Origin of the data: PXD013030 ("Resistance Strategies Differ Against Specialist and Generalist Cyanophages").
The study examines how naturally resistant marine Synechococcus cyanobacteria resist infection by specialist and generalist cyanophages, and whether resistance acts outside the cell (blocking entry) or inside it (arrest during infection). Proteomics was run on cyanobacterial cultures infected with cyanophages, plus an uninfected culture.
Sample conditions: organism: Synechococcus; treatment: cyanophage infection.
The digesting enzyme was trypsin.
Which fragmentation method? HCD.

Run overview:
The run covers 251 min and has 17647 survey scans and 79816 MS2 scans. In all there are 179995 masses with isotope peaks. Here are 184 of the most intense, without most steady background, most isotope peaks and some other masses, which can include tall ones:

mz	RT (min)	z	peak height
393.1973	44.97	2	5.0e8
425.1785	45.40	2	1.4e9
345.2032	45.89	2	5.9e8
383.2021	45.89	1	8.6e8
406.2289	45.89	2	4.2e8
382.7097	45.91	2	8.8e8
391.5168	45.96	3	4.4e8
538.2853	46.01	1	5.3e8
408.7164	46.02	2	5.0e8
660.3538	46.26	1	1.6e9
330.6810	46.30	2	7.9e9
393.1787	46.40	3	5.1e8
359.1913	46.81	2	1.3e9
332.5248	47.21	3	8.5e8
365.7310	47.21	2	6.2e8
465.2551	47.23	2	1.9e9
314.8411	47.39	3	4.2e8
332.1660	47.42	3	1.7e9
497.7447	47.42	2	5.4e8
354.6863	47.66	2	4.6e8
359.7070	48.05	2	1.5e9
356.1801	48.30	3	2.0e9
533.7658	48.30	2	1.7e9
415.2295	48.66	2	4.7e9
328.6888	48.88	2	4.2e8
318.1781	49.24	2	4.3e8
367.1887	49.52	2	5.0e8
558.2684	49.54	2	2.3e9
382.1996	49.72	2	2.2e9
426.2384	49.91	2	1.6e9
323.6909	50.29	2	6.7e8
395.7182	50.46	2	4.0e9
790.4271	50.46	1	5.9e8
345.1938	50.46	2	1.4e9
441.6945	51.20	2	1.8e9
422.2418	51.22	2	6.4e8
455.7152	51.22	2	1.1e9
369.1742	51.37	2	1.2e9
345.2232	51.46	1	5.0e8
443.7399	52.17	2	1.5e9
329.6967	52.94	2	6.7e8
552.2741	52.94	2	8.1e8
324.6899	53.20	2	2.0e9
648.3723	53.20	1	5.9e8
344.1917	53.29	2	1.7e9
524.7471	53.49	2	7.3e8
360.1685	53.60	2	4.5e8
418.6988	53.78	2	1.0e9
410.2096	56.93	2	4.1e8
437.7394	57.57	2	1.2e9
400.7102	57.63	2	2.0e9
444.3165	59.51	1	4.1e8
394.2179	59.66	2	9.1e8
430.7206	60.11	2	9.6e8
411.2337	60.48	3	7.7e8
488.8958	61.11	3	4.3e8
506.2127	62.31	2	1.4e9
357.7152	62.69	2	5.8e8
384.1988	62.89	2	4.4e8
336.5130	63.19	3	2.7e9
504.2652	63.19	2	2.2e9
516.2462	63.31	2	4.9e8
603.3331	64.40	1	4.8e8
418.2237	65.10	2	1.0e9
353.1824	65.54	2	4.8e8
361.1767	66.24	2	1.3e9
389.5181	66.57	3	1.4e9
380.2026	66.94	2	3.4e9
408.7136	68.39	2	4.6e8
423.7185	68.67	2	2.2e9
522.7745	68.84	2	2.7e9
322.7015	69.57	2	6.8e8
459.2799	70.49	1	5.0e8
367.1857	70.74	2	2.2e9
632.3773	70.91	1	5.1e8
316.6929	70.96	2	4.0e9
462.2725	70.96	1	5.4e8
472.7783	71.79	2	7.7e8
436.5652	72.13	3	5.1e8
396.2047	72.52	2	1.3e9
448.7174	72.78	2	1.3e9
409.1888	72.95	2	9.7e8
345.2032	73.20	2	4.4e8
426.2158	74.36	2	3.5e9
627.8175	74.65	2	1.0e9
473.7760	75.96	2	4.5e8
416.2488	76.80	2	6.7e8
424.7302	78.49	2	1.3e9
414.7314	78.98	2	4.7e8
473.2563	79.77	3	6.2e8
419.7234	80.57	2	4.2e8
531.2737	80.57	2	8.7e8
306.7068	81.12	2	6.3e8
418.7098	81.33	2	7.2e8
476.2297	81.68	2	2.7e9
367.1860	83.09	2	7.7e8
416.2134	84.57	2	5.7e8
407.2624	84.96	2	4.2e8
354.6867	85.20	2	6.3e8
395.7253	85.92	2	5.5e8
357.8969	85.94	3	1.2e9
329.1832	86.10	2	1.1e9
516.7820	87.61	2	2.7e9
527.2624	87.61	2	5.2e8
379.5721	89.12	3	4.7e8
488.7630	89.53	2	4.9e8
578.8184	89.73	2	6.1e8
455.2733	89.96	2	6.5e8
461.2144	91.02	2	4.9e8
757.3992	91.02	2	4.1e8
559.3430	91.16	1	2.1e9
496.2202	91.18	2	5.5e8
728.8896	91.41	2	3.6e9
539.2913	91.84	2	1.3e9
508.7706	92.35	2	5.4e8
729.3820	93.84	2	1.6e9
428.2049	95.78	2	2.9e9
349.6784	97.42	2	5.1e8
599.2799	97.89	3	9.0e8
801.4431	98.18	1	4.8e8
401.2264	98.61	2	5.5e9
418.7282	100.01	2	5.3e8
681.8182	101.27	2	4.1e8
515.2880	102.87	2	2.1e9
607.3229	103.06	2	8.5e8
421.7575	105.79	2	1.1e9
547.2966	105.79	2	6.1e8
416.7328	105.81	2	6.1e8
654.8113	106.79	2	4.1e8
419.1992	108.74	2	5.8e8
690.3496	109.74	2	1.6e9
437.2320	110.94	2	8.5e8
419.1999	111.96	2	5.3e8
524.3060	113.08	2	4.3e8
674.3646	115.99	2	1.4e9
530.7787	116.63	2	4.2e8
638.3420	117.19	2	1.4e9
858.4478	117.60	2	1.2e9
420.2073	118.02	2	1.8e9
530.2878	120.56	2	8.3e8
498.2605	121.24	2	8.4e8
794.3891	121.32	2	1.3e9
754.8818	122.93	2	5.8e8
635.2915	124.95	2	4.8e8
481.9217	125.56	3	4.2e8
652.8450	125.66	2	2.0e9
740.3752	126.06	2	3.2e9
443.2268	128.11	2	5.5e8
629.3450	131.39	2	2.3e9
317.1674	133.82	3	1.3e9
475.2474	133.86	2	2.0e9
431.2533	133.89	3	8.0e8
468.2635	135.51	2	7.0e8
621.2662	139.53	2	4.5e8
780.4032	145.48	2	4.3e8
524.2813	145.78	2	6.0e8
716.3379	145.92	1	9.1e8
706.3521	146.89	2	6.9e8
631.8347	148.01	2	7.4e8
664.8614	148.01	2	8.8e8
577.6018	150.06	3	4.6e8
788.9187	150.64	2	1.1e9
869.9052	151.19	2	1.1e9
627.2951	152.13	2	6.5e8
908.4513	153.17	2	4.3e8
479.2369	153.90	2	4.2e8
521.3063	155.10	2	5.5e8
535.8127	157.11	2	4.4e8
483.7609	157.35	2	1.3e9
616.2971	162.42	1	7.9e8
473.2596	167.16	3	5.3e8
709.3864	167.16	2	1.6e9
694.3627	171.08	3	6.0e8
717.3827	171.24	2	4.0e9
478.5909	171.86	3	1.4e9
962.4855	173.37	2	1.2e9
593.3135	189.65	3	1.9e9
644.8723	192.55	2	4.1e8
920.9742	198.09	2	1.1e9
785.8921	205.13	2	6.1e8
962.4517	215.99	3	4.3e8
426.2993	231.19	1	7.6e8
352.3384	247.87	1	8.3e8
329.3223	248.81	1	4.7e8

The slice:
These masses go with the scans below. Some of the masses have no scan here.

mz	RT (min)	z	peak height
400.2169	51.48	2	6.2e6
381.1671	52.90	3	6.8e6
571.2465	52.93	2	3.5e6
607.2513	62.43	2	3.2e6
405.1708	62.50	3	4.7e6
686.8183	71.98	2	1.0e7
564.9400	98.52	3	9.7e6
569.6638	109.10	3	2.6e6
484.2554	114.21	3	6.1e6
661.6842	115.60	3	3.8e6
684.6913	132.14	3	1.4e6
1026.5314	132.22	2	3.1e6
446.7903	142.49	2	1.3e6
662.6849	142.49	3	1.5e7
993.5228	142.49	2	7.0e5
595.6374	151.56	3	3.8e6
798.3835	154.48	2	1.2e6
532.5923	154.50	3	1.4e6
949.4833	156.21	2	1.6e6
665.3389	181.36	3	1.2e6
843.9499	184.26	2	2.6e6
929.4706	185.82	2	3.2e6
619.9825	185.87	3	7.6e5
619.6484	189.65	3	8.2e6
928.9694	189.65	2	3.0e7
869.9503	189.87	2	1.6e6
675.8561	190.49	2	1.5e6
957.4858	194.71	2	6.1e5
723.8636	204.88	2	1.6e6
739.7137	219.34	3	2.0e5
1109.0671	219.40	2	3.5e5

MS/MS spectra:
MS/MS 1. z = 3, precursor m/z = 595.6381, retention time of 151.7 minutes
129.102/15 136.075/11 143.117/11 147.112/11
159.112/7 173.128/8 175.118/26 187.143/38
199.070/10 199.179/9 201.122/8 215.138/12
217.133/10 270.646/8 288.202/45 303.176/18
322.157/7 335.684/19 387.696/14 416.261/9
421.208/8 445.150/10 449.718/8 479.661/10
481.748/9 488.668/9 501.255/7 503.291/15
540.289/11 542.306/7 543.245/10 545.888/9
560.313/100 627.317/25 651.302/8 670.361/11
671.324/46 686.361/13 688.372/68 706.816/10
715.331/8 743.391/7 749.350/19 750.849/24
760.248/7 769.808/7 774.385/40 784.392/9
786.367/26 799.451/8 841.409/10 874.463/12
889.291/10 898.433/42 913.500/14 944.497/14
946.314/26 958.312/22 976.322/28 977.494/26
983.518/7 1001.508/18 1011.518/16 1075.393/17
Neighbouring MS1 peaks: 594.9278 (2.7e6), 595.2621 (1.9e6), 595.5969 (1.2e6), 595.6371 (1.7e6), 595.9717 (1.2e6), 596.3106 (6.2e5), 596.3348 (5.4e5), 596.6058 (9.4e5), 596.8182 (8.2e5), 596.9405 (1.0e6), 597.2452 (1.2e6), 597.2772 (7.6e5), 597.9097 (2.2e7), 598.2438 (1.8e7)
What each peak is: none
ID: no reliable match

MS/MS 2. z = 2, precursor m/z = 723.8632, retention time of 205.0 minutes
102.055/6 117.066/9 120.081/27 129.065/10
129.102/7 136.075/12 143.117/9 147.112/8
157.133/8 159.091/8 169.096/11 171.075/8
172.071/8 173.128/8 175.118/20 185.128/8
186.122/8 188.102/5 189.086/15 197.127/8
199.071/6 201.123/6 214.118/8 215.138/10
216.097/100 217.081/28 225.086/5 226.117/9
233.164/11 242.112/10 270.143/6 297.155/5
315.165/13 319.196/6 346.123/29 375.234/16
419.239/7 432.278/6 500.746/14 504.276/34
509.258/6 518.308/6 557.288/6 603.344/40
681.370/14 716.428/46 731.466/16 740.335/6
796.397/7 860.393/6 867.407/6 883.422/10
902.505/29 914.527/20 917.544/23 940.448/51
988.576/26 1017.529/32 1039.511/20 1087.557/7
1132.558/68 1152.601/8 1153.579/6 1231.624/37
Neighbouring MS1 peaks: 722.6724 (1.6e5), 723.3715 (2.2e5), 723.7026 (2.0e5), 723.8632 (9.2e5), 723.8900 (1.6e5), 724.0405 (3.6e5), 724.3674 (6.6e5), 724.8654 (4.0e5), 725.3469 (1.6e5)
What each peak is: 175.12 [y1] | 375.23 [y3] | 504.28 [y4] | 603.34 [y5] | 716.43 [y6] | 902.51 [y7] | 1017.53 [y8] | 1132.56 [y9] | 1231.62 [y10] | 216.10 [b2] | 315.17 [b3] | 199.07 [b2-NH3] | 297.16 [b3-H2O] | 188.10 [a2] | 173.13 [internal SI-CO] | 186.12 [internal NV-CO] | 189.09 [internal ES-CO] | 201.12 [internal SI] | 214.12 [internal NV] | 217.08 [internal ES] | 102.06 [immonium E] | 159.09 [immonium W]
ID: TNVDDWLVESIR
Match confidence: firm
Alternatives: none in contention

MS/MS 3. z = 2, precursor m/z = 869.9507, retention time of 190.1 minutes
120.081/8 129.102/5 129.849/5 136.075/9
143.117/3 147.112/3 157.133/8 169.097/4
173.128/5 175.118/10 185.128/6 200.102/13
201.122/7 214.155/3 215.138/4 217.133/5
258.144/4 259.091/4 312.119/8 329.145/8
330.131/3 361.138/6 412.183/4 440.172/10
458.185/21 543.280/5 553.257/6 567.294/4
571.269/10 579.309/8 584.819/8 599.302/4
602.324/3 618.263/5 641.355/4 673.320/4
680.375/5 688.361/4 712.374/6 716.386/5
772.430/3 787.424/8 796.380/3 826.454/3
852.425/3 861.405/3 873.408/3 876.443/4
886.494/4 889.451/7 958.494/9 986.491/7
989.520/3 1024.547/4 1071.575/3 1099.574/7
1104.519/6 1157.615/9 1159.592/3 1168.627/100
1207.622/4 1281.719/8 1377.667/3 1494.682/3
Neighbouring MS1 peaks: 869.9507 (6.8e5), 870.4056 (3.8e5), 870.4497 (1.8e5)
What each peak is: 175.12 [y1] | 602.32 [y5] | 772.43 [y7] | 958.49 [y9] | 1071.58 [y10] | 1168.63 [y11] | 584.82 [y11^2] | 1281.72 [y12] | 641.36 [y12^2] | 259.09 [b2] | 330.13 [b3] | 458.19 [b4] | 571.27 [b5] | 312.12 [b3-H2O] | 440.17 [b4-H2O] | 553.26 [b5-H2O] | 157.13 [internal AL-CO] | 185.13 [internal AL] | 200.10 [internal AQ] | 329.15 [internal EAQ]
ID: EEAQIPLGEAVNEALR
Match confidence: firm
Alternatives: none in contention

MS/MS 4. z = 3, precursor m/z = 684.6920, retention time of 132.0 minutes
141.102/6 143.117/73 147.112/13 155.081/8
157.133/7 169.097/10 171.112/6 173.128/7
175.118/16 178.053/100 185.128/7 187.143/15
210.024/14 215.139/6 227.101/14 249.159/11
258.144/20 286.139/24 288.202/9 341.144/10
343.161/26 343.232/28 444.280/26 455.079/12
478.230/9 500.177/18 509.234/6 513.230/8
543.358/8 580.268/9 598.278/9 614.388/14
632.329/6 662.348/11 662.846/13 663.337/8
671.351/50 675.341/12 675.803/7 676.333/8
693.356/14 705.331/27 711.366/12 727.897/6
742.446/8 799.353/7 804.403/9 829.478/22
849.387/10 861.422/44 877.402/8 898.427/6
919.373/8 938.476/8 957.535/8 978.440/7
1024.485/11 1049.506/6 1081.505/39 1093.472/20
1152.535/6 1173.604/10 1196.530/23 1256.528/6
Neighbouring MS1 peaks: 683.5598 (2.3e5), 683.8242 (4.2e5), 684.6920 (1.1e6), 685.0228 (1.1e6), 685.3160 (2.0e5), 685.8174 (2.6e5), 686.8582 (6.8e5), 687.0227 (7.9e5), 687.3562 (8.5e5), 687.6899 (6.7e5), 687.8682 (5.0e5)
What each peak is: 147.11 [y1] | 343.23 [y3] | 444.28 [y4] | 614.39 [y6] | 742.45 [y7] | 829.48 [y8] | 957.54 [y9] | 1173.60 [y11] | 671.35 [y13^2] | 727.90 [y14^2] | 341.14 [b4] | 598.28 [b7] | 711.37 [b8] | 662.35 [y13-H2O^2] | 662.85 [y13-NH3^2] | 509.23 [b6-H2O] | 580.27 [b7-H2O] | 693.36 [b8-H2O] | 258.14 [internal SVA] | 513.23 [internal PASEQ]
ID: GGPESVALPASEQSQAVTPVK
Match confidence: firm
Alternatives: none in contention

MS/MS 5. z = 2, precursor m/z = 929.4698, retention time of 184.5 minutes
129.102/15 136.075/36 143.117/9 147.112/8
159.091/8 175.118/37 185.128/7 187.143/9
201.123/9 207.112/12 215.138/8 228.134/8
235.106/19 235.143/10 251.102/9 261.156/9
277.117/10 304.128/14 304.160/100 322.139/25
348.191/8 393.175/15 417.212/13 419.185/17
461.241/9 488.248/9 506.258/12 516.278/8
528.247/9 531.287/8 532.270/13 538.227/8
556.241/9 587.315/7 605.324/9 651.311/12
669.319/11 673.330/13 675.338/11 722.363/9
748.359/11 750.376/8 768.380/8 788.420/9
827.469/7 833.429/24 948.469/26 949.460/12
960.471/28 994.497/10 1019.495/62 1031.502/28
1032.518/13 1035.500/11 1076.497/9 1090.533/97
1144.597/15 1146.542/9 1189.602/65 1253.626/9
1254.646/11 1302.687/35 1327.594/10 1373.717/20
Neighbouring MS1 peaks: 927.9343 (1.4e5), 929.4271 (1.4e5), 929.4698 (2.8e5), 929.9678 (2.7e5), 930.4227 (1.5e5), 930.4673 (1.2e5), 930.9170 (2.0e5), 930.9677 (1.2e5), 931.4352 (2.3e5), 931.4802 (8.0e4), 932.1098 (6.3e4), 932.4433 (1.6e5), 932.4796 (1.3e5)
What each peak is: 175.12 [y1] | 304.16 [y2] | 419.19 [y3] | 532.27 [y4] | 833.43 [y7] | 948.47 [y8] | 1019.50 [y9] | 1090.53 [y10] | 1189.60 [y11] | 1302.69 [y12] | 1373.72 [y13] | 235.11 [b2] | 322.14 [b3] | 556.24 [b5] | 669.32 [b6] | 768.38 [b7] | 304.13 [b3-H2O] | 538.23 [b5-H2O] | 651.31 [b6-H2O] | 750.38 [b7-H2O] | 207.11 [a2] | 528.25 [a5] | 185.13 [internal AL] | 187.14 [internal TI-CO] | 215.14 [internal TI] | 251.10 [internal SY] | 348.19 [internal YAL] | 393.18 [internal ASYA] | 136.08 [immonium Y]
ID: YASYALVAADSTILN[Deamidated]ER
Match confidence: firm
Alternatives: none in contention

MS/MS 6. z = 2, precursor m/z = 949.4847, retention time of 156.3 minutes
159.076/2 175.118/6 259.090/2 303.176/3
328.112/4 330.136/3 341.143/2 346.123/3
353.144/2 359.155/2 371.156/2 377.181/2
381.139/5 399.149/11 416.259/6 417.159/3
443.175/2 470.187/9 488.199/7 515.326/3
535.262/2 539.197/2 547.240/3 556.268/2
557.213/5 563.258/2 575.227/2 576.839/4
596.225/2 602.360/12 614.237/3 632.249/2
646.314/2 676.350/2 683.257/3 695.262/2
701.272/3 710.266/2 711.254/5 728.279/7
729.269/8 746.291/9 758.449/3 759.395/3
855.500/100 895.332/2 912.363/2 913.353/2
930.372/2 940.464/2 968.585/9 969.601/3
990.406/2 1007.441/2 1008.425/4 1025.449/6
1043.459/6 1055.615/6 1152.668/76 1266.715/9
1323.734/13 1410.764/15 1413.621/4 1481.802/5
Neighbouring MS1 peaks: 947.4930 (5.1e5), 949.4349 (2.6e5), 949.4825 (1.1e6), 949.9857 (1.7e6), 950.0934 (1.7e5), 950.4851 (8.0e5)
What each peak is: 175.12 [y1] | 303.18 [y2] | 416.26 [y3] | 515.33 [y4] | 602.36 [y5] | 758.45 [y7] | 855.50 [y8] | 968.59 [y9] | 1055.62 [y10] | 1152.67 [y11] | 576.84 [y11^2] | 1266.72 [y12] | 1323.73 [y13] | 1410.76 [y14] | 1481.80 [y15] | 259.09 [b2] | 346.12 [b3] | 417.16 [b4] | 488.20 [b5] | 575.23 [b6] | 632.25 [b7] | 746.29 [b8] | 930.37 [b10] | 1043.46 [b11] | 328.11 [b3-H2O] | 399.15 [b4-H2O] | 470.19 [b5-H2O] | 557.21 [b6-H2O] | 614.24 [b7-H2O] | 728.28 [b8-H2O] | 729.27 [b8-NH3] | 912.36 [b10-H2O] | 913.35 [b10-NH3] | 1025.45 [b11-H2O] | 159.08 [internal SA] | 359.16 [internal ESAA]
ID: EESAASGNPSLPGVSVLQR
Match confidence: firm
Alternatives: none in contention

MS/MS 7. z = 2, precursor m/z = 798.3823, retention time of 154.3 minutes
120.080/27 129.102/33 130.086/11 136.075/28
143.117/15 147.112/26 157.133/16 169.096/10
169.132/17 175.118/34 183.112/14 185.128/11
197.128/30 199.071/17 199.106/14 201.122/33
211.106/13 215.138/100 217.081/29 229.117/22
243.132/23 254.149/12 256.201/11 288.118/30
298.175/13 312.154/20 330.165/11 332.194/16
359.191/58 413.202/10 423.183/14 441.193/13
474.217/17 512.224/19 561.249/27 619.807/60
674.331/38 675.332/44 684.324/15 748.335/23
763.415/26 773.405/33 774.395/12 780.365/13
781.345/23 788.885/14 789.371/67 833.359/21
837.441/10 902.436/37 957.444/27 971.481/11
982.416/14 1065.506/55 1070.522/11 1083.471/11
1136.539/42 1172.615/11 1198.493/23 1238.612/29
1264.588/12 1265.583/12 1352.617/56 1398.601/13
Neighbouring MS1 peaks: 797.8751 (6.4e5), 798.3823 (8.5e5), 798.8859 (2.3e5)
What each peak is: 147.11 [y1] | 359.19 [y3] | 474.22 [y4] | 561.25 [y5] | 674.33 [y6] | 773.41 [y7] | 902.44 [y8] | 1065.51 [y9] | 1136.54 [y10] | 1265.58 [y11] | 1352.62 [y12] | 243.13 [b2] | 330.17 [b3] | 129.10 [y1-H2O] | 130.09 [y1-NH3] | 312.15 [b3-H2O] | 441.19 [b4-H2O] | 215.14 [a2] | 183.11 [internal IS-H2O] | 199.07 [internal SE-H2O] | 201.12 [internal IS] | 211.11 [internal EV-H2O] | 217.08 [internal SE] | 229.12 [internal EV] | 288.12 [internal SEA] | 413.20 [internal LSDP] | 136.08 [immonium Y] | 675.33 [y6 M+1]
ID: EISEAYEVLSDPDK picked at isotope +1
Match confidence: firm
Alternatives: none in contention

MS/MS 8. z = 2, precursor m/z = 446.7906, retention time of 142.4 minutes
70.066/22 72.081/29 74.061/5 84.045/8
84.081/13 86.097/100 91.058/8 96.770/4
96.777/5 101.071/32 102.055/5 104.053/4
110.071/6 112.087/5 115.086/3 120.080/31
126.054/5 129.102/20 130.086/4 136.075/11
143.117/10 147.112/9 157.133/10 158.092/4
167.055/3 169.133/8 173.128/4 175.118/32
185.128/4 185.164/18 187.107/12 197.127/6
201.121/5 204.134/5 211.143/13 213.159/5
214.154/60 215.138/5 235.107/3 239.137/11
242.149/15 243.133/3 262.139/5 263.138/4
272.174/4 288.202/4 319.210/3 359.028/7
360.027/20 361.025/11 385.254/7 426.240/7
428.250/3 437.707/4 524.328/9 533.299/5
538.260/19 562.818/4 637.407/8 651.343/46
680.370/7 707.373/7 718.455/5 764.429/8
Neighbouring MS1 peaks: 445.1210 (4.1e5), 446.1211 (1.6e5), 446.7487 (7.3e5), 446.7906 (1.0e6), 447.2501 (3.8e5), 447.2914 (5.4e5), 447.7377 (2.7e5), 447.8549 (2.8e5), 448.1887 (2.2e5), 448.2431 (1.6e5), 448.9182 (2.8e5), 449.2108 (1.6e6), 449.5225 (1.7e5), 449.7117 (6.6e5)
What each peak is: 175.12 [y1] | 272.17 [y2] | 385.25 [y3] | 239.14 [b2] | 718.46 [b6] | 158.09 [y1-NH3] | 524.33 [y4-NH3] | 637.41 [y5-NH3] | 319.21 [y5-NH3^2] | 211.14 [a2] | 70.07 [immonium P] | 72.08 [immonium V] | 86.10 [immonium L/I] | 112.09 [immonium R-NH3]
ID: [Acetyl]-PVIRLPR
Match confidence: firm
Alternatives: none in contention

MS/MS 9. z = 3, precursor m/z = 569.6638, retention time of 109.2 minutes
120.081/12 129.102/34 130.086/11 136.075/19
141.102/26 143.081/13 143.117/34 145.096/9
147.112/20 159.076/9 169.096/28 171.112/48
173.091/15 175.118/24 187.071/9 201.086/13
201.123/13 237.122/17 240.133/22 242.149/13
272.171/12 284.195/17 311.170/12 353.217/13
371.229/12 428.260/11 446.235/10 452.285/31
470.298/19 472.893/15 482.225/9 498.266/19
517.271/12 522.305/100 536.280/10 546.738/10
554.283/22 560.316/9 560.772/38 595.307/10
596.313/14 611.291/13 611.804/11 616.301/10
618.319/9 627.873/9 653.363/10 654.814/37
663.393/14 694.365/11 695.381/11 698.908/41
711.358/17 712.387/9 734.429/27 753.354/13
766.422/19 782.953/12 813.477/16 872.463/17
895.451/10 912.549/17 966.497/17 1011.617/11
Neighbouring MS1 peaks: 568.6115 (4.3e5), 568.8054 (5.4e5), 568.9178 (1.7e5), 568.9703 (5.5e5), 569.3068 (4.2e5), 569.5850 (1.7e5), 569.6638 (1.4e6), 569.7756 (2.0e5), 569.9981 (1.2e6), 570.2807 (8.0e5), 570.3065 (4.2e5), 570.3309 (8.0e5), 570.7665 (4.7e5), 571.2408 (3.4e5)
What each peak is: 147.11 [y1] | 813.48 [y7] | 912.55 [y8] | 1011.62 [y9] | 627.87 [y12^2] | 663.39 [y13^2] | 698.91 [y14^2] | 734.43 [y15^2] | 782.95 [y16^2] | 522.31 [y16^3] | 143.08 [b2] | 240.13 [b3] | 311.17 [b4] | 129.10 [y1-H2O] | 130.09 [y1-NH3] | 371.23 [internal TAVV]
ID: AAPAAAATAVVDKPVVQK
Match confidence: firm
Alternatives: none in contention

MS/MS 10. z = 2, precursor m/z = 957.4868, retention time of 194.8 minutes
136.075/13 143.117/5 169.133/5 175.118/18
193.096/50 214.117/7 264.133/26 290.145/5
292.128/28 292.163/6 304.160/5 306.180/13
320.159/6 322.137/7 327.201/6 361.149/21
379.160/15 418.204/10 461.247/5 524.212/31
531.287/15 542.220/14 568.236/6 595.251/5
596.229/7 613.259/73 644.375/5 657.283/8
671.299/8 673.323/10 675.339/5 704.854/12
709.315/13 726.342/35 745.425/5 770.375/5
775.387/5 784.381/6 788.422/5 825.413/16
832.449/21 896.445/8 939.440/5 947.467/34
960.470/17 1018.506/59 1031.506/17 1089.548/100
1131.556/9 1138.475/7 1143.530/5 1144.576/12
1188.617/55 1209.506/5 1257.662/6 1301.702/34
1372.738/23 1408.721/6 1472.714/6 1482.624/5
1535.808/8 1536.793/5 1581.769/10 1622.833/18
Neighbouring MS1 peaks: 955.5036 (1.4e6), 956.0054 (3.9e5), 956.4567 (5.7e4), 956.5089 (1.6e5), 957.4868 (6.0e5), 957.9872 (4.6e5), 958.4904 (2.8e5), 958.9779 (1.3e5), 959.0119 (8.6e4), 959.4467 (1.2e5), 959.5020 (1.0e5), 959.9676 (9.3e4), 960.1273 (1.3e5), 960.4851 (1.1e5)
What each peak is: 175.12 [y1] | 304.16 [y2] | 418.20 [y3] | 531.29 [y4] | 644.38 [y5] | 832.45 [y7] | 947.47 [y8] | 1018.51 [y9] | 1089.55 [y10] | 1188.62 [y11] | 1301.70 [y12] | 1372.74 [y13] | 1535.81 [y14] | 1622.83 [y15] | 292.13 [b2] | 379.16 [b3] | 542.22 [b4] | 613.26 [b5] | 726.34 [b6] | 825.41 [b7] | 896.45 [b8] | 361.15 [b3-H2O] | 524.21 [b4-H2O] | 595.25 [b5-H2O] | 193.10 [a1] | 264.13 [a2] | 322.14 [internal ASY] | 136.08 [immonium Y]
ID: [Carbamidomethyl]-YASYALVAADSTILNER
Match confidence: fair
Alternatives: none in contention

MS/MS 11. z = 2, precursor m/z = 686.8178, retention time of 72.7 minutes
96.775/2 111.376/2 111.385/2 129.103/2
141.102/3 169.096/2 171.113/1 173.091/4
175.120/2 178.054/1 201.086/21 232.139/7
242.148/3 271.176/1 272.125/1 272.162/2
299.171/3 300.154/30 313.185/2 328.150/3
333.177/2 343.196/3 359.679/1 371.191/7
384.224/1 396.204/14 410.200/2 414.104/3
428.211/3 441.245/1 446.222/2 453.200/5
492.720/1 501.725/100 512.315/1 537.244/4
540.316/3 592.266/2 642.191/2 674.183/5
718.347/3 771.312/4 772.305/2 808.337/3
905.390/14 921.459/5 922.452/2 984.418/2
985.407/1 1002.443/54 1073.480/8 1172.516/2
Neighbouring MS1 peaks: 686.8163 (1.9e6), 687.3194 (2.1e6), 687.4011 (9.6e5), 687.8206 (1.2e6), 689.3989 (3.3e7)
What each peak is: 175.12 [y1] | 232.14 [y2] | 592.27 [y6] | 808.34 [y8] | 905.39 [y9] | 453.20 [y9^2] | 1002.44 [y10] | 501.73 [y10^2] | 1073.48 [y11] | 537.24 [y11^2] | 201.09 [b2] | 300.15 [b3] | 371.19 [b4] | 492.72 [y10-H2O^2] | 173.09 [a2] | 272.16 [a3] | 343.20 [a4] | 141.10 [internal AP-CO] | 169.10 [internal AP] | 171.11 [internal VA]
ID: AEVAPPSETSGN[Deamidated]GR
Match confidence: good
Alternatives: none in contention

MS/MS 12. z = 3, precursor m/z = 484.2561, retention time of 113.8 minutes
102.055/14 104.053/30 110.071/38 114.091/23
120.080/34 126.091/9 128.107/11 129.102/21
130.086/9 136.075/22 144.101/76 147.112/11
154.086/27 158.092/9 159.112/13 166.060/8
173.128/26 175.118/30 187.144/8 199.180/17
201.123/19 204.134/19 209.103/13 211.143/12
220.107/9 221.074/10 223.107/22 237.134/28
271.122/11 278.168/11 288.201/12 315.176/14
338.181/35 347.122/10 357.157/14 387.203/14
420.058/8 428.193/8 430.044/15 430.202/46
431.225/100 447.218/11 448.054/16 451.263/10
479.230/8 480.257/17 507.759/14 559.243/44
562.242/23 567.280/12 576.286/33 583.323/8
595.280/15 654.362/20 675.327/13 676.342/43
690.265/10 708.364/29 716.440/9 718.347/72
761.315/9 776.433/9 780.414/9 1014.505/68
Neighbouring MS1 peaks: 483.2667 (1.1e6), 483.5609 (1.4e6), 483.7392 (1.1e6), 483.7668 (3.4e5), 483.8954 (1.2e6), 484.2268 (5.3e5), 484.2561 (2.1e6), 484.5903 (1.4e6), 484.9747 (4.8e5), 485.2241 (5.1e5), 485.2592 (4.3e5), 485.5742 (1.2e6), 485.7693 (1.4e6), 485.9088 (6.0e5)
What each peak is: 147.11 [y1] | 204.13 [y2] | 447.22 [y4] | 562.24 [y5] | 675.33 [y6] | 1014.51 [y9] | 507.76 [y9^2] | 576.29 [y10^2] | 676.34 [y12^2] | 201.12 [b2] | 776.43 [b7] | 129.10 [y1-H2O] | 130.09 [y1-NH3] | 567.28 [y10-H2O^2] | 173.13 [a2] | 338.18 [internal TVH] | 102.06 [immonium E] | 110.07 [immonium H]
ID: VTVHPELLDNEGK
Match confidence: firm
Alternatives: none in contention

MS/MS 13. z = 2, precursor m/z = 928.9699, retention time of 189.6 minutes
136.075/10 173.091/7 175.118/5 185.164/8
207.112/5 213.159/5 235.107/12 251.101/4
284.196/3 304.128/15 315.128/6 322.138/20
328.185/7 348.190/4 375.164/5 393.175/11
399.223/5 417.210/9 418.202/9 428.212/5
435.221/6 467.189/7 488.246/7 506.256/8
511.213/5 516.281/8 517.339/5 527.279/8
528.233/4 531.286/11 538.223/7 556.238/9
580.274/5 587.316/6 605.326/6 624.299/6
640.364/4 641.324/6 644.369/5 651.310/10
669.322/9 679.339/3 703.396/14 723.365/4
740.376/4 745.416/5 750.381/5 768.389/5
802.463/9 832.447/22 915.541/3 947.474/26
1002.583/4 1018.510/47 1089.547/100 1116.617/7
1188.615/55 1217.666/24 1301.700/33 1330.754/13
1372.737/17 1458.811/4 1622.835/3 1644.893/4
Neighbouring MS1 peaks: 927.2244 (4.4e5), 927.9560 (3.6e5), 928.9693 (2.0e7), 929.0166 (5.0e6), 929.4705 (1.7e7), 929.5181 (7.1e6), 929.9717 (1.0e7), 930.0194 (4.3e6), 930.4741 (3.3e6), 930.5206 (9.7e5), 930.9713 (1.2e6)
Against scan 5, this peptide measures about 1.00 Da lighter. Shared peaks include that scan's b2, b3, b5, b6, b7 and y1. Moved by the same mass: scan 5's y7 to 832.45, y8 to 947.47, y9 to 1018.51, y10 to 1089.55, y11 to 1188.62.
What each peak is: 175.12 [y1] | 418.20 [y3] | 531.29 [y4] | 644.37 [y5] | 745.42 [y6] | 832.45 [y7] | 947.47 [y8] | 1018.51 [y9] | 1089.55 [y10] | 1188.62 [y11] | 1301.70 [y12] | 1372.74 [y13] | 1622.84 [y15] | 235.11 [b2] | 322.14 [b3] | 556.24 [b5] | 669.32 [b6] | 768.39 [b7] | 304.13 [b3-H2O] | 467.19 [b4-H2O] | 538.22 [b5-H2O] | 651.31 [b6-H2O] | 750.38 [b7-H2O] | 207.11 [a2] | 641.32 [a6] | 185.16 [internal LV-CO] | 213.16 [internal LV] | 251.10 [internal SY] | 284.20 [internal ALV] | 348.19 [internal YAL] | 393.18 [internal ASYA] | 435.22 [internal SYAL] | 136.08 [immonium Y]
ID: YASYALVAADSTILNER
Match confidence: firm
Alternatives: none in contention

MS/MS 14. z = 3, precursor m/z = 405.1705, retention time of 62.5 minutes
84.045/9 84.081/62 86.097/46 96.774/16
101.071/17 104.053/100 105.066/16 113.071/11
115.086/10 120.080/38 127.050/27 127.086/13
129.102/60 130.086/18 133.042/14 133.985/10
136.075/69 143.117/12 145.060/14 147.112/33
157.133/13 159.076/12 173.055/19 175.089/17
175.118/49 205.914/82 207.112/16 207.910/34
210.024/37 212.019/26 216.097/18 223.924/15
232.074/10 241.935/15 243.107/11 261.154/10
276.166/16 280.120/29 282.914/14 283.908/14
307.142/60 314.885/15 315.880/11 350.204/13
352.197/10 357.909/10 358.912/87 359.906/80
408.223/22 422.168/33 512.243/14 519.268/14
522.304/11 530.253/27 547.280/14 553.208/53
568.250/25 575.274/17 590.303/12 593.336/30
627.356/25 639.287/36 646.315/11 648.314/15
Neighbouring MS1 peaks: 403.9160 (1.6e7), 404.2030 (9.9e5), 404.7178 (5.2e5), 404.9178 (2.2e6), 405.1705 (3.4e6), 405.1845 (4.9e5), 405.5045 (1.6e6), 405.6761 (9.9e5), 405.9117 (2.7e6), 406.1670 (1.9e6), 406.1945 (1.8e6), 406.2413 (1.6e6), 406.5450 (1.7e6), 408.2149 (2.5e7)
What each peak is: 147.11 [y1] | 307.14 [y2] | 422.17 [y3] | 553.21 [y4] | 530.25 [b6] | 129.10 [y1-H2O] | 130.09 [y1-NH3] | 512.24 [b6-H2O] | 84.08 [immonium K-NH3] | 104.05 [immonium M] | 133.04 [immonium C(cam)]
ID: DKTGAGMMDC[Carbamidomethyl]K
Match confidence: firm
Alternatives: none in contention

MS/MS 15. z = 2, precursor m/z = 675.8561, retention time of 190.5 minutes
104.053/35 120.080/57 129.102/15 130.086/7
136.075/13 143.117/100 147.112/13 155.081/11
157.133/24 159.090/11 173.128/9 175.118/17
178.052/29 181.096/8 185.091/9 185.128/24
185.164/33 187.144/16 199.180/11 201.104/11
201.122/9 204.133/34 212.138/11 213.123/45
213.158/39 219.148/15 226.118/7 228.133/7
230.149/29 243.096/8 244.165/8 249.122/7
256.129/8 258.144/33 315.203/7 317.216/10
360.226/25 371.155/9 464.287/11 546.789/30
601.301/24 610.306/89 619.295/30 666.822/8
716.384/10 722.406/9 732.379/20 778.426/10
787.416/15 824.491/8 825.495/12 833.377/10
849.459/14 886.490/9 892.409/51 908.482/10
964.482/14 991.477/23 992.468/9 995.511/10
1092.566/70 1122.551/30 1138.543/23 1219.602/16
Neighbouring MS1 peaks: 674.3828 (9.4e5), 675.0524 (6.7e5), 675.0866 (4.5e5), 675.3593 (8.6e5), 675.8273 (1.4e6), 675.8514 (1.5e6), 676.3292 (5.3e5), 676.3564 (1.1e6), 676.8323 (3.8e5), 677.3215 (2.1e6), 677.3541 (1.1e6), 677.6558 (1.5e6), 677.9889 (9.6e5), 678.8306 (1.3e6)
What each peak is: 175.12 [y1] | 619.30 [y5] | 732.38 [y6] | 892.41 [y7] | 991.48 [y8] | 1138.54 [y9] | 213.16 [b2] | 360.23 [b3] | 185.16 [a2] | 120.08 [immonium F]
ID: VLFVC[Carbamidomethyl]LGNIC[Carbamidomethyl]R
Match confidence: firm
Alternatives: none in contention

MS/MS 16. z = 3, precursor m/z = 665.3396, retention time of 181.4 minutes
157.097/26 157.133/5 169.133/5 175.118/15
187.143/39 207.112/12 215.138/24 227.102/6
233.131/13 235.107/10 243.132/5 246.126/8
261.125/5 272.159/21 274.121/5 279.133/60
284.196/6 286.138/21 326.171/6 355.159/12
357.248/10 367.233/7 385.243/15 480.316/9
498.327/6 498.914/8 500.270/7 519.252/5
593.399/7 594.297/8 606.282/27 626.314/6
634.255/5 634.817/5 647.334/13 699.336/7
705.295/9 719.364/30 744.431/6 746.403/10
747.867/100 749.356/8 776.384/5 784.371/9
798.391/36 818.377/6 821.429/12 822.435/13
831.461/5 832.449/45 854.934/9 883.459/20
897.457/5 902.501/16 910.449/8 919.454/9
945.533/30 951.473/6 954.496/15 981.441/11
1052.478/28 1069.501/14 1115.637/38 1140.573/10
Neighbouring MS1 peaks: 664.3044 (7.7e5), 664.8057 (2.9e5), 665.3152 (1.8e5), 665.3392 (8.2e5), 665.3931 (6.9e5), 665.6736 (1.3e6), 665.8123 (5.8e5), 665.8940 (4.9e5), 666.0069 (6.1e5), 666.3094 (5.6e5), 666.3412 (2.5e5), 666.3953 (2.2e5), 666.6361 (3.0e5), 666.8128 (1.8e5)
What each peak is: 175.12 [y1] | 647.33 [y5] | 746.40 [y6] | 883.46 [y7] | 954.50 [y8] | 1140.57 [y9] | 634.82 [y10^2] | 699.34 [y11^2] | 747.87 [y12^2] | 798.39 [y13^2] | 854.93 [y14^2] | 919.45 [y15^2] | 157.10 [b2] | 286.14 [b3] | 500.27 [b5] | 910.45 [b16^2] | 355.16 [internal PEQ]
ID: GVELTPEQWAHVTELER
Match confidence: firm
Alternatives: none in contention

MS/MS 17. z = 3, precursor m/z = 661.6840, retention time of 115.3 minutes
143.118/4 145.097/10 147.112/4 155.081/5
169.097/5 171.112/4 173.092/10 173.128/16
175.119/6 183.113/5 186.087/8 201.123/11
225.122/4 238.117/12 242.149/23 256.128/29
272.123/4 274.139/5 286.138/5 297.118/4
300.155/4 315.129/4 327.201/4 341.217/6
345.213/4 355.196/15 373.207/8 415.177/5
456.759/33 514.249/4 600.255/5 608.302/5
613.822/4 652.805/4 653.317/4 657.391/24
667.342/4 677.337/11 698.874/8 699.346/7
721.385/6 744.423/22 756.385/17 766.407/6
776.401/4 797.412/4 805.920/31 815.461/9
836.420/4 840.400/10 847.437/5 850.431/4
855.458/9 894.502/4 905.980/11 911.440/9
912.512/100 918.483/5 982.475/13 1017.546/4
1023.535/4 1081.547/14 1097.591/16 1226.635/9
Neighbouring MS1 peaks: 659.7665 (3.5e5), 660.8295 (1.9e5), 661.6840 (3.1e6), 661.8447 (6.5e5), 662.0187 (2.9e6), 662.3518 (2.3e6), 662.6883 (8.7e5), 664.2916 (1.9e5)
What each peak is: 147.11 [y1] | 657.39 [y5] | 744.42 [y6] | 815.46 [y7] | 912.51 [y8] | 456.76 [y8^2] | 1097.59 [y10] | 1226.64 [y11] | 613.82 [y11^2] | 698.87 [y13^2] | 756.39 [y14^2] | 805.92 [y15^2] | 855.46 [y16^2] | 905.98 [y17^2] | 173.09 [b2] | 274.14 [b3] | 373.21 [b4] | 894.50 [y8-H2O] | 1023.54 [y9-NH3] | 797.41 [y15-NH3^2] | 155.08 [b2-H2O] | 256.13 [b3-H2O] | 355.20 [b4-H2O] | 145.10 [a2] | 345.21 [a4] | 143.12 [internal GL-CO] | 169.10 [internal PA] | 171.11 [internal GL] | 173.13 [internal TV-CO] | 183.11 [internal TV-H2O] | 186.09 [internal GQ] | 201.12 [internal TV] | 272.12 [internal VDG] | 286.14 [internal DGL] | 297.12 [internal EGQ-H2O] | 300.16 [internal GLE] | 315.13 [internal EGQ] | 667.34 [internal PASPEK[Carbamidomethyl]]
ID: ATTVVDGLEGQPASPEK[Carbamidomethyl]VK
Match confidence: tentative
Alternatives: ATTVVDGLEGQPASPE[Carbamidomethyl]KVK, speculative
The peaks do not settle the modification site.

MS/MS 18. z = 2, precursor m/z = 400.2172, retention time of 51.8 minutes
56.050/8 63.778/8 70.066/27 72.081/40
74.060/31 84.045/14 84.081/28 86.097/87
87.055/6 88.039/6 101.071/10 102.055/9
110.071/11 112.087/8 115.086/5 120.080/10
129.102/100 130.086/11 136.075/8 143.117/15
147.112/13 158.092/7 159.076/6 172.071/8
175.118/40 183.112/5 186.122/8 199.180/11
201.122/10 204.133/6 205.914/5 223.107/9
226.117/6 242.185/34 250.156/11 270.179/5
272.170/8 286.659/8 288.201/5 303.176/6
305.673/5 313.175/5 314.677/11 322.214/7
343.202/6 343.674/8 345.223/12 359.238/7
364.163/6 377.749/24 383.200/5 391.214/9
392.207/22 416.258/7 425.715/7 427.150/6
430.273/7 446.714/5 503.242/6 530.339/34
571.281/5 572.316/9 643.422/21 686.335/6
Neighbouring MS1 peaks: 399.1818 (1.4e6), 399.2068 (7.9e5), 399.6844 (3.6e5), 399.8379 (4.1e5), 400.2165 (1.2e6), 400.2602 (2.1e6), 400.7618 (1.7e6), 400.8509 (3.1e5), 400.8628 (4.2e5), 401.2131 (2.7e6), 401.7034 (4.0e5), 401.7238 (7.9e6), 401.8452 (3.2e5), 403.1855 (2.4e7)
What each peak is: none
ID: no reliable match

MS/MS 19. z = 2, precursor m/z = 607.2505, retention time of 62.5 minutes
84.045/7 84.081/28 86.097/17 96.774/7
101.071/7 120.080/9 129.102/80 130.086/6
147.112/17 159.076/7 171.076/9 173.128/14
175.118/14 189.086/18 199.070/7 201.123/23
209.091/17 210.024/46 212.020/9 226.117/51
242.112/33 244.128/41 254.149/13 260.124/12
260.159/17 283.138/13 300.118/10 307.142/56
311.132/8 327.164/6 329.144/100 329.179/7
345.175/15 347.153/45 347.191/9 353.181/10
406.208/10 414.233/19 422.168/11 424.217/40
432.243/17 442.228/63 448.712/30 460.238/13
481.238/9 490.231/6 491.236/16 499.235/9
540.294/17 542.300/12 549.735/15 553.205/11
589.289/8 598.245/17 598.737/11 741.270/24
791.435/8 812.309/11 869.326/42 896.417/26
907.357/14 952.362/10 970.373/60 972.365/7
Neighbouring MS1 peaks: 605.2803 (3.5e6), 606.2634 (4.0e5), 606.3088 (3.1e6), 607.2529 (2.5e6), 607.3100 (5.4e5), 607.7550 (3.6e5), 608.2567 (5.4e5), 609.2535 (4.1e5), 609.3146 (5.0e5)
Same neutral mass as scan 14, in a different charge state and at about the same time. Shared peaks include that scan's y1, y2, y3 and y4.
What each peak is: 147.11 [y1] | 307.14 [y2] | 422.17 [y3] | 553.21 [y4] | 741.27 [y6] | 812.31 [y7] | 869.33 [y8] | 970.37 [y9] | 549.74 [y10^2] | 244.13 [b2] | 345.18 [b3] | 907.36 [b9] | 129.10 [y1-H2O] | 130.09 [y1-NH3] | 952.36 [y9-H2O] | 226.12 [b2-H2O] | 327.16 [b3-H2O] | 598.25 [precursor-H2O^2] | 598.74 [precursor-NH3^2] | 84.08 [immonium K-NH3]
ID: DKTGAGMMDC[Carbamidomethyl]K
Match confidence: firm
Alternatives: none in contention

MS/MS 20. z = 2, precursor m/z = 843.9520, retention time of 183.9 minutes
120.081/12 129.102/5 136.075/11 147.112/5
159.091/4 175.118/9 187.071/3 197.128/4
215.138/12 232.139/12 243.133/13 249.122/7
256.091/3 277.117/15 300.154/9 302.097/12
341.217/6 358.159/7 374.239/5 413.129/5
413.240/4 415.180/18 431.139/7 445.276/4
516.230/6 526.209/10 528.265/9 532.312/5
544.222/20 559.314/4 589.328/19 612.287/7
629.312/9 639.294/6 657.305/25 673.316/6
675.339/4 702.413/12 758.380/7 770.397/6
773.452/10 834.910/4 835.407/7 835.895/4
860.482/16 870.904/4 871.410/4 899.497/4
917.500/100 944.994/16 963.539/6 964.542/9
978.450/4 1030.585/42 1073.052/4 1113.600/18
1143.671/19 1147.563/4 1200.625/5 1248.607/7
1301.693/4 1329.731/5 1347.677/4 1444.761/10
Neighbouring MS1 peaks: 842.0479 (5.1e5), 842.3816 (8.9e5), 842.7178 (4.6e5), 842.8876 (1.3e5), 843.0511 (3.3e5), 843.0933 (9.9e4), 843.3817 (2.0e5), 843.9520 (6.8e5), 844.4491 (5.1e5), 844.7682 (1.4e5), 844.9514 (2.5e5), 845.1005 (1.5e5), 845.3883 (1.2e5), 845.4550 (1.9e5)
What each peak is: 147.11 [y1] | 374.24 [y4] | 445.28 [y5] | 532.31 [y6] | 589.33 [y7] | 702.41 [y8] | 773.45 [y9] | 860.48 [y10] | 917.50 [y11] | 1030.59 [y12] | 1143.67 [y13] | 1329.73 [y15] | 1444.76 [y16] | 243.13 [b2] | 358.16 [b3] | 415.18 [b4] | 544.22 [b5] | 657.31 [b6] | 770.40 [b7] | 129.10 [y1-H2O] | 899.50 [y11-H2O] | 526.21 [b5-H2O] | 639.29 [b6-H2O] | 215.14 [a2] | 516.23 [a5] | 629.31 [a6] | 187.07 [internal GE] | 300.15 [internal GEL] | 302.10 [internal EDG] | 413.24 [internal GELI] | 431.14 [internal EDGE]
ID: IEDGELIGSALGSAGGLK
Match confidence: firm
Alternatives: none in contention

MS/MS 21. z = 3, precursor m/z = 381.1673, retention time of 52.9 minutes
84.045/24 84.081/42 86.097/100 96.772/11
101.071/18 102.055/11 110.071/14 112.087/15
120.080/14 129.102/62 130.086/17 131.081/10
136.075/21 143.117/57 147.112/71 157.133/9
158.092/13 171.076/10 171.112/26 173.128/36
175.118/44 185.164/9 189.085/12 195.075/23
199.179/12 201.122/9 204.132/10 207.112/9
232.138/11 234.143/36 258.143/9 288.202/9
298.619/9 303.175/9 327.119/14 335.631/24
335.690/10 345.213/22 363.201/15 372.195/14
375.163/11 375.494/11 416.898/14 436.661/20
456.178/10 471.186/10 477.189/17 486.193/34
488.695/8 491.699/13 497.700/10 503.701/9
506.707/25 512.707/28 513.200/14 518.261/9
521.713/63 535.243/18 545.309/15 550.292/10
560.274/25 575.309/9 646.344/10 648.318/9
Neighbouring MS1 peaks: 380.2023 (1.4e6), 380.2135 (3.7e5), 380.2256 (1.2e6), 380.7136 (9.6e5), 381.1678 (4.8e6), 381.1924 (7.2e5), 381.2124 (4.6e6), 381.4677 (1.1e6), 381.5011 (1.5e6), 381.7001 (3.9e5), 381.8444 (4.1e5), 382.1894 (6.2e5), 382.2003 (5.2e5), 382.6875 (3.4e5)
What each peak is: 175.12 [y1] | 518.26 [y5] | 436.66 [y8^2] | 486.19 [y9^2] | 521.71 [y10^2] | 171.11 [b2] | 158.09 [y1-NH3] | 477.19 [y9-H2O^2] | 512.71 [y10-H2O^2] | 513.20 [y10-NH3^2] | 143.12 [a2] | 375.16 [precursor-H2O^3] | 375.49 [precursor-NH3^3] | 258.14 [internal AVS] | 84.05 [immonium Q-NH3] | 101.07 [immonium Q] | 112.09 [immonium R-NH3]
ID: VAVSDNAQGSR, carrying a calcium ion in place of two protons (+37.947 Da) at an undetermined site
Match confidence: good
Alternatives: none in contention

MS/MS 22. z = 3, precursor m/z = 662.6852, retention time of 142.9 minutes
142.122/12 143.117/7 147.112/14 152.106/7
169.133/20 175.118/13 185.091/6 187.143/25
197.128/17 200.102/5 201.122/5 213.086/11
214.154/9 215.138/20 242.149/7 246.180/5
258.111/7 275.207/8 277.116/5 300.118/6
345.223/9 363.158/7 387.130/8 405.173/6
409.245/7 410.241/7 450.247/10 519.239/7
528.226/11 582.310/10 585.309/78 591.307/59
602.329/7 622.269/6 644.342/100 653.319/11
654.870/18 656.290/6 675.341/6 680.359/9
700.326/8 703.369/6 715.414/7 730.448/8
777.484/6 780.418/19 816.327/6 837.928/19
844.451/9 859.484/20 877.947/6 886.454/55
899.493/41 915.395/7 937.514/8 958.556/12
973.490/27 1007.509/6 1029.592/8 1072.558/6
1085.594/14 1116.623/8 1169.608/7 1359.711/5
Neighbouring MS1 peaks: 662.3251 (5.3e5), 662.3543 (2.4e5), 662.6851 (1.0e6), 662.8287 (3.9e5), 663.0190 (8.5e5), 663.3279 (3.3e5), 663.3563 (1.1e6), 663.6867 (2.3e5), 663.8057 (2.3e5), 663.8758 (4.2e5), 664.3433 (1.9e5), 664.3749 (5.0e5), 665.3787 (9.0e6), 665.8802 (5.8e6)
What each peak is: 147.11 [y1] | 275.21 [y2] | 730.45 [y6] | 859.48 [y7] | 958.56 [y8] | 1029.59 [y9] | 1116.62 [y10] | 1359.71 [y12] | 680.36 [y12^2] | 780.42 [y14^2] | 837.93 [y15^2] | 886.45 [y16^2] | 591.31 [y16^3] | 215.14 [b2] | 877.95 [y16-NH3^2] | 197.13 [b2-H2O] | 187.14 [a2] | 300.12 [internal PDS] | 528.23 [internal PDSID] | 656.29 [internal PDSIDQ]
ID: LTPDSIDQSAVEDQVIKK
Match confidence: firm
Alternatives: none in contention
Further peaks fit a co-eluting peptide: C[Carbamidomethyl]PEC[Carbamidomethyl]GLVVYVK, 2+, precursor 662.32. Ions: 246.18 [y2] | 387.13 [b3] | 409.25 [y3] | 777.48 [y7] | 937.51 [y8]

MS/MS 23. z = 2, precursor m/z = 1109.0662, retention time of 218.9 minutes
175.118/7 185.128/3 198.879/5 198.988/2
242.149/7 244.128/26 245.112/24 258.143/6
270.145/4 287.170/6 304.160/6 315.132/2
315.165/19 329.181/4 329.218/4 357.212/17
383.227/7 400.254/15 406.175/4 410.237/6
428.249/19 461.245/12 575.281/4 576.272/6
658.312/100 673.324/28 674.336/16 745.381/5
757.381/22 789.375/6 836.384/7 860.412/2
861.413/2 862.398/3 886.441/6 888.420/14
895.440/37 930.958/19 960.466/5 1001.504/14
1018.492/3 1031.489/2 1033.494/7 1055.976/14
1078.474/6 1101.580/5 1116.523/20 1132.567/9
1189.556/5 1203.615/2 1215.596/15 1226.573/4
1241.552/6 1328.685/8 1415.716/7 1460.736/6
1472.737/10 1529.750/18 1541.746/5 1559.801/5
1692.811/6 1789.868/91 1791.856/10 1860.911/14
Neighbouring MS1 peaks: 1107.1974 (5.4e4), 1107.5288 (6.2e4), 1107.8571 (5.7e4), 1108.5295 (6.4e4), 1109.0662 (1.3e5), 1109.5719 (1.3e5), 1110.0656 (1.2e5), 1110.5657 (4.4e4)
What each peak is: 175.12 [y1] | 304.16 [y2] | 658.31 [y5] | 757.38 [y6] | 888.42 [y7] | 1001.50 [y8] | 1116.52 [y9] | 1215.60 [y10] | 1328.69 [y11] | 1415.72 [y12] | 1472.74 [y13] | 1529.75 [y14] | 1692.81 [y15] | 1789.87 [y16] | 895.44 [y16^2] | 1860.91 [y17] | 930.96 [y17^2] | 244.13 [b3] | 357.21 [b4] | 428.25 [b5] | 745.38 [b8] | 1101.58 [b12] | 1460.74 [b15] | 1559.80 [b16] | 886.44 [y16-H2O^2] | 410.24 [b5-H2O] | 329.22 [a4] | 400.25 [a5] | 185.13 [internal IA] | 258.14 [internal GSL] | 315.17 [internal GGSL] | 575.28 [internal PYGGSL]
ID: SGVIAPYGGSLVDLMVPQEER
Match confidence: firm
Alternatives: none in contention

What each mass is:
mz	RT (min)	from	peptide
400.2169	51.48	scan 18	not assigned
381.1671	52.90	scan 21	VAVSDNAQGSR plus a calcium ion in place of two protons (+37.947 Da), site not determined
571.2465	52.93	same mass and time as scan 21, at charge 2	VAVSDNAQGSR with a calcium ion in place of two protons (+37.947 Da); the site is not settled
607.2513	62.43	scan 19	DKTGAGMMDC[Carbamidomethyl]K
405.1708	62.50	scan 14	DKTGAGMMDC[Carbamidomethyl]K
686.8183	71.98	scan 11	AEVAPPSETSGN[Deamidated]GR
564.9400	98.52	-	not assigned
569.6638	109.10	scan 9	AAPAAAATAVVDKPVVQK
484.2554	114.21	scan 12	VTVHPELLDNEGK
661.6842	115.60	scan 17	ATTVVDGLEGQPASPEK[Carbamidomethyl]VK (uncertain)
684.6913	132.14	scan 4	GGPESVALPASEQSQAVTPVK
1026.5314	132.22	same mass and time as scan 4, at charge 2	GGPESVALPASEQSQAVTPVK
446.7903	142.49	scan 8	[Acetyl]-PVIRLPR
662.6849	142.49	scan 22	LTPDSIDQSAVEDQVIKK
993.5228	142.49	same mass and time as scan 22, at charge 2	LTPDSIDQSAVEDQVIKK
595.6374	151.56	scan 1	not assigned
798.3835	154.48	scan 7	EISEAYEVLSDPDK picked at isotope +1
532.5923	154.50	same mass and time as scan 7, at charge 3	EISEAYEVLSDPDK picked at isotope +1
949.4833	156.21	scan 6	EESAASGNPSLPGVSVLQR
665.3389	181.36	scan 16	GVELTPEQWAHVTELER
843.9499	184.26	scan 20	IEDGELIGSALGSAGGLK
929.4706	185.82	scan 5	YASYALVAADSTILN[Deamidated]ER
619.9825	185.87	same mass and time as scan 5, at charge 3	YASYALVAADSTILN[Deamidated]ER
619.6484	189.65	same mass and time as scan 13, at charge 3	YASYALVAADSTILNER
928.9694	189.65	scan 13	YASYALVAADSTILNER
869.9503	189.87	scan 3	EEAQIPLGEAVNEALR
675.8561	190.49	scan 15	VLFVC[Carbamidomethyl]LGNIC[Carbamidomethyl]R
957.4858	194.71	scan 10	[Carbamidomethyl]-YASYALVAADSTILNER (uncertain)
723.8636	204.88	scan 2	TNVDDWLVESIR
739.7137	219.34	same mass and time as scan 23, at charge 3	SGVIAPYGGSLVDLMVPQEER
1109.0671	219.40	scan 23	SGVIAPYGGSLVDLMVPQEER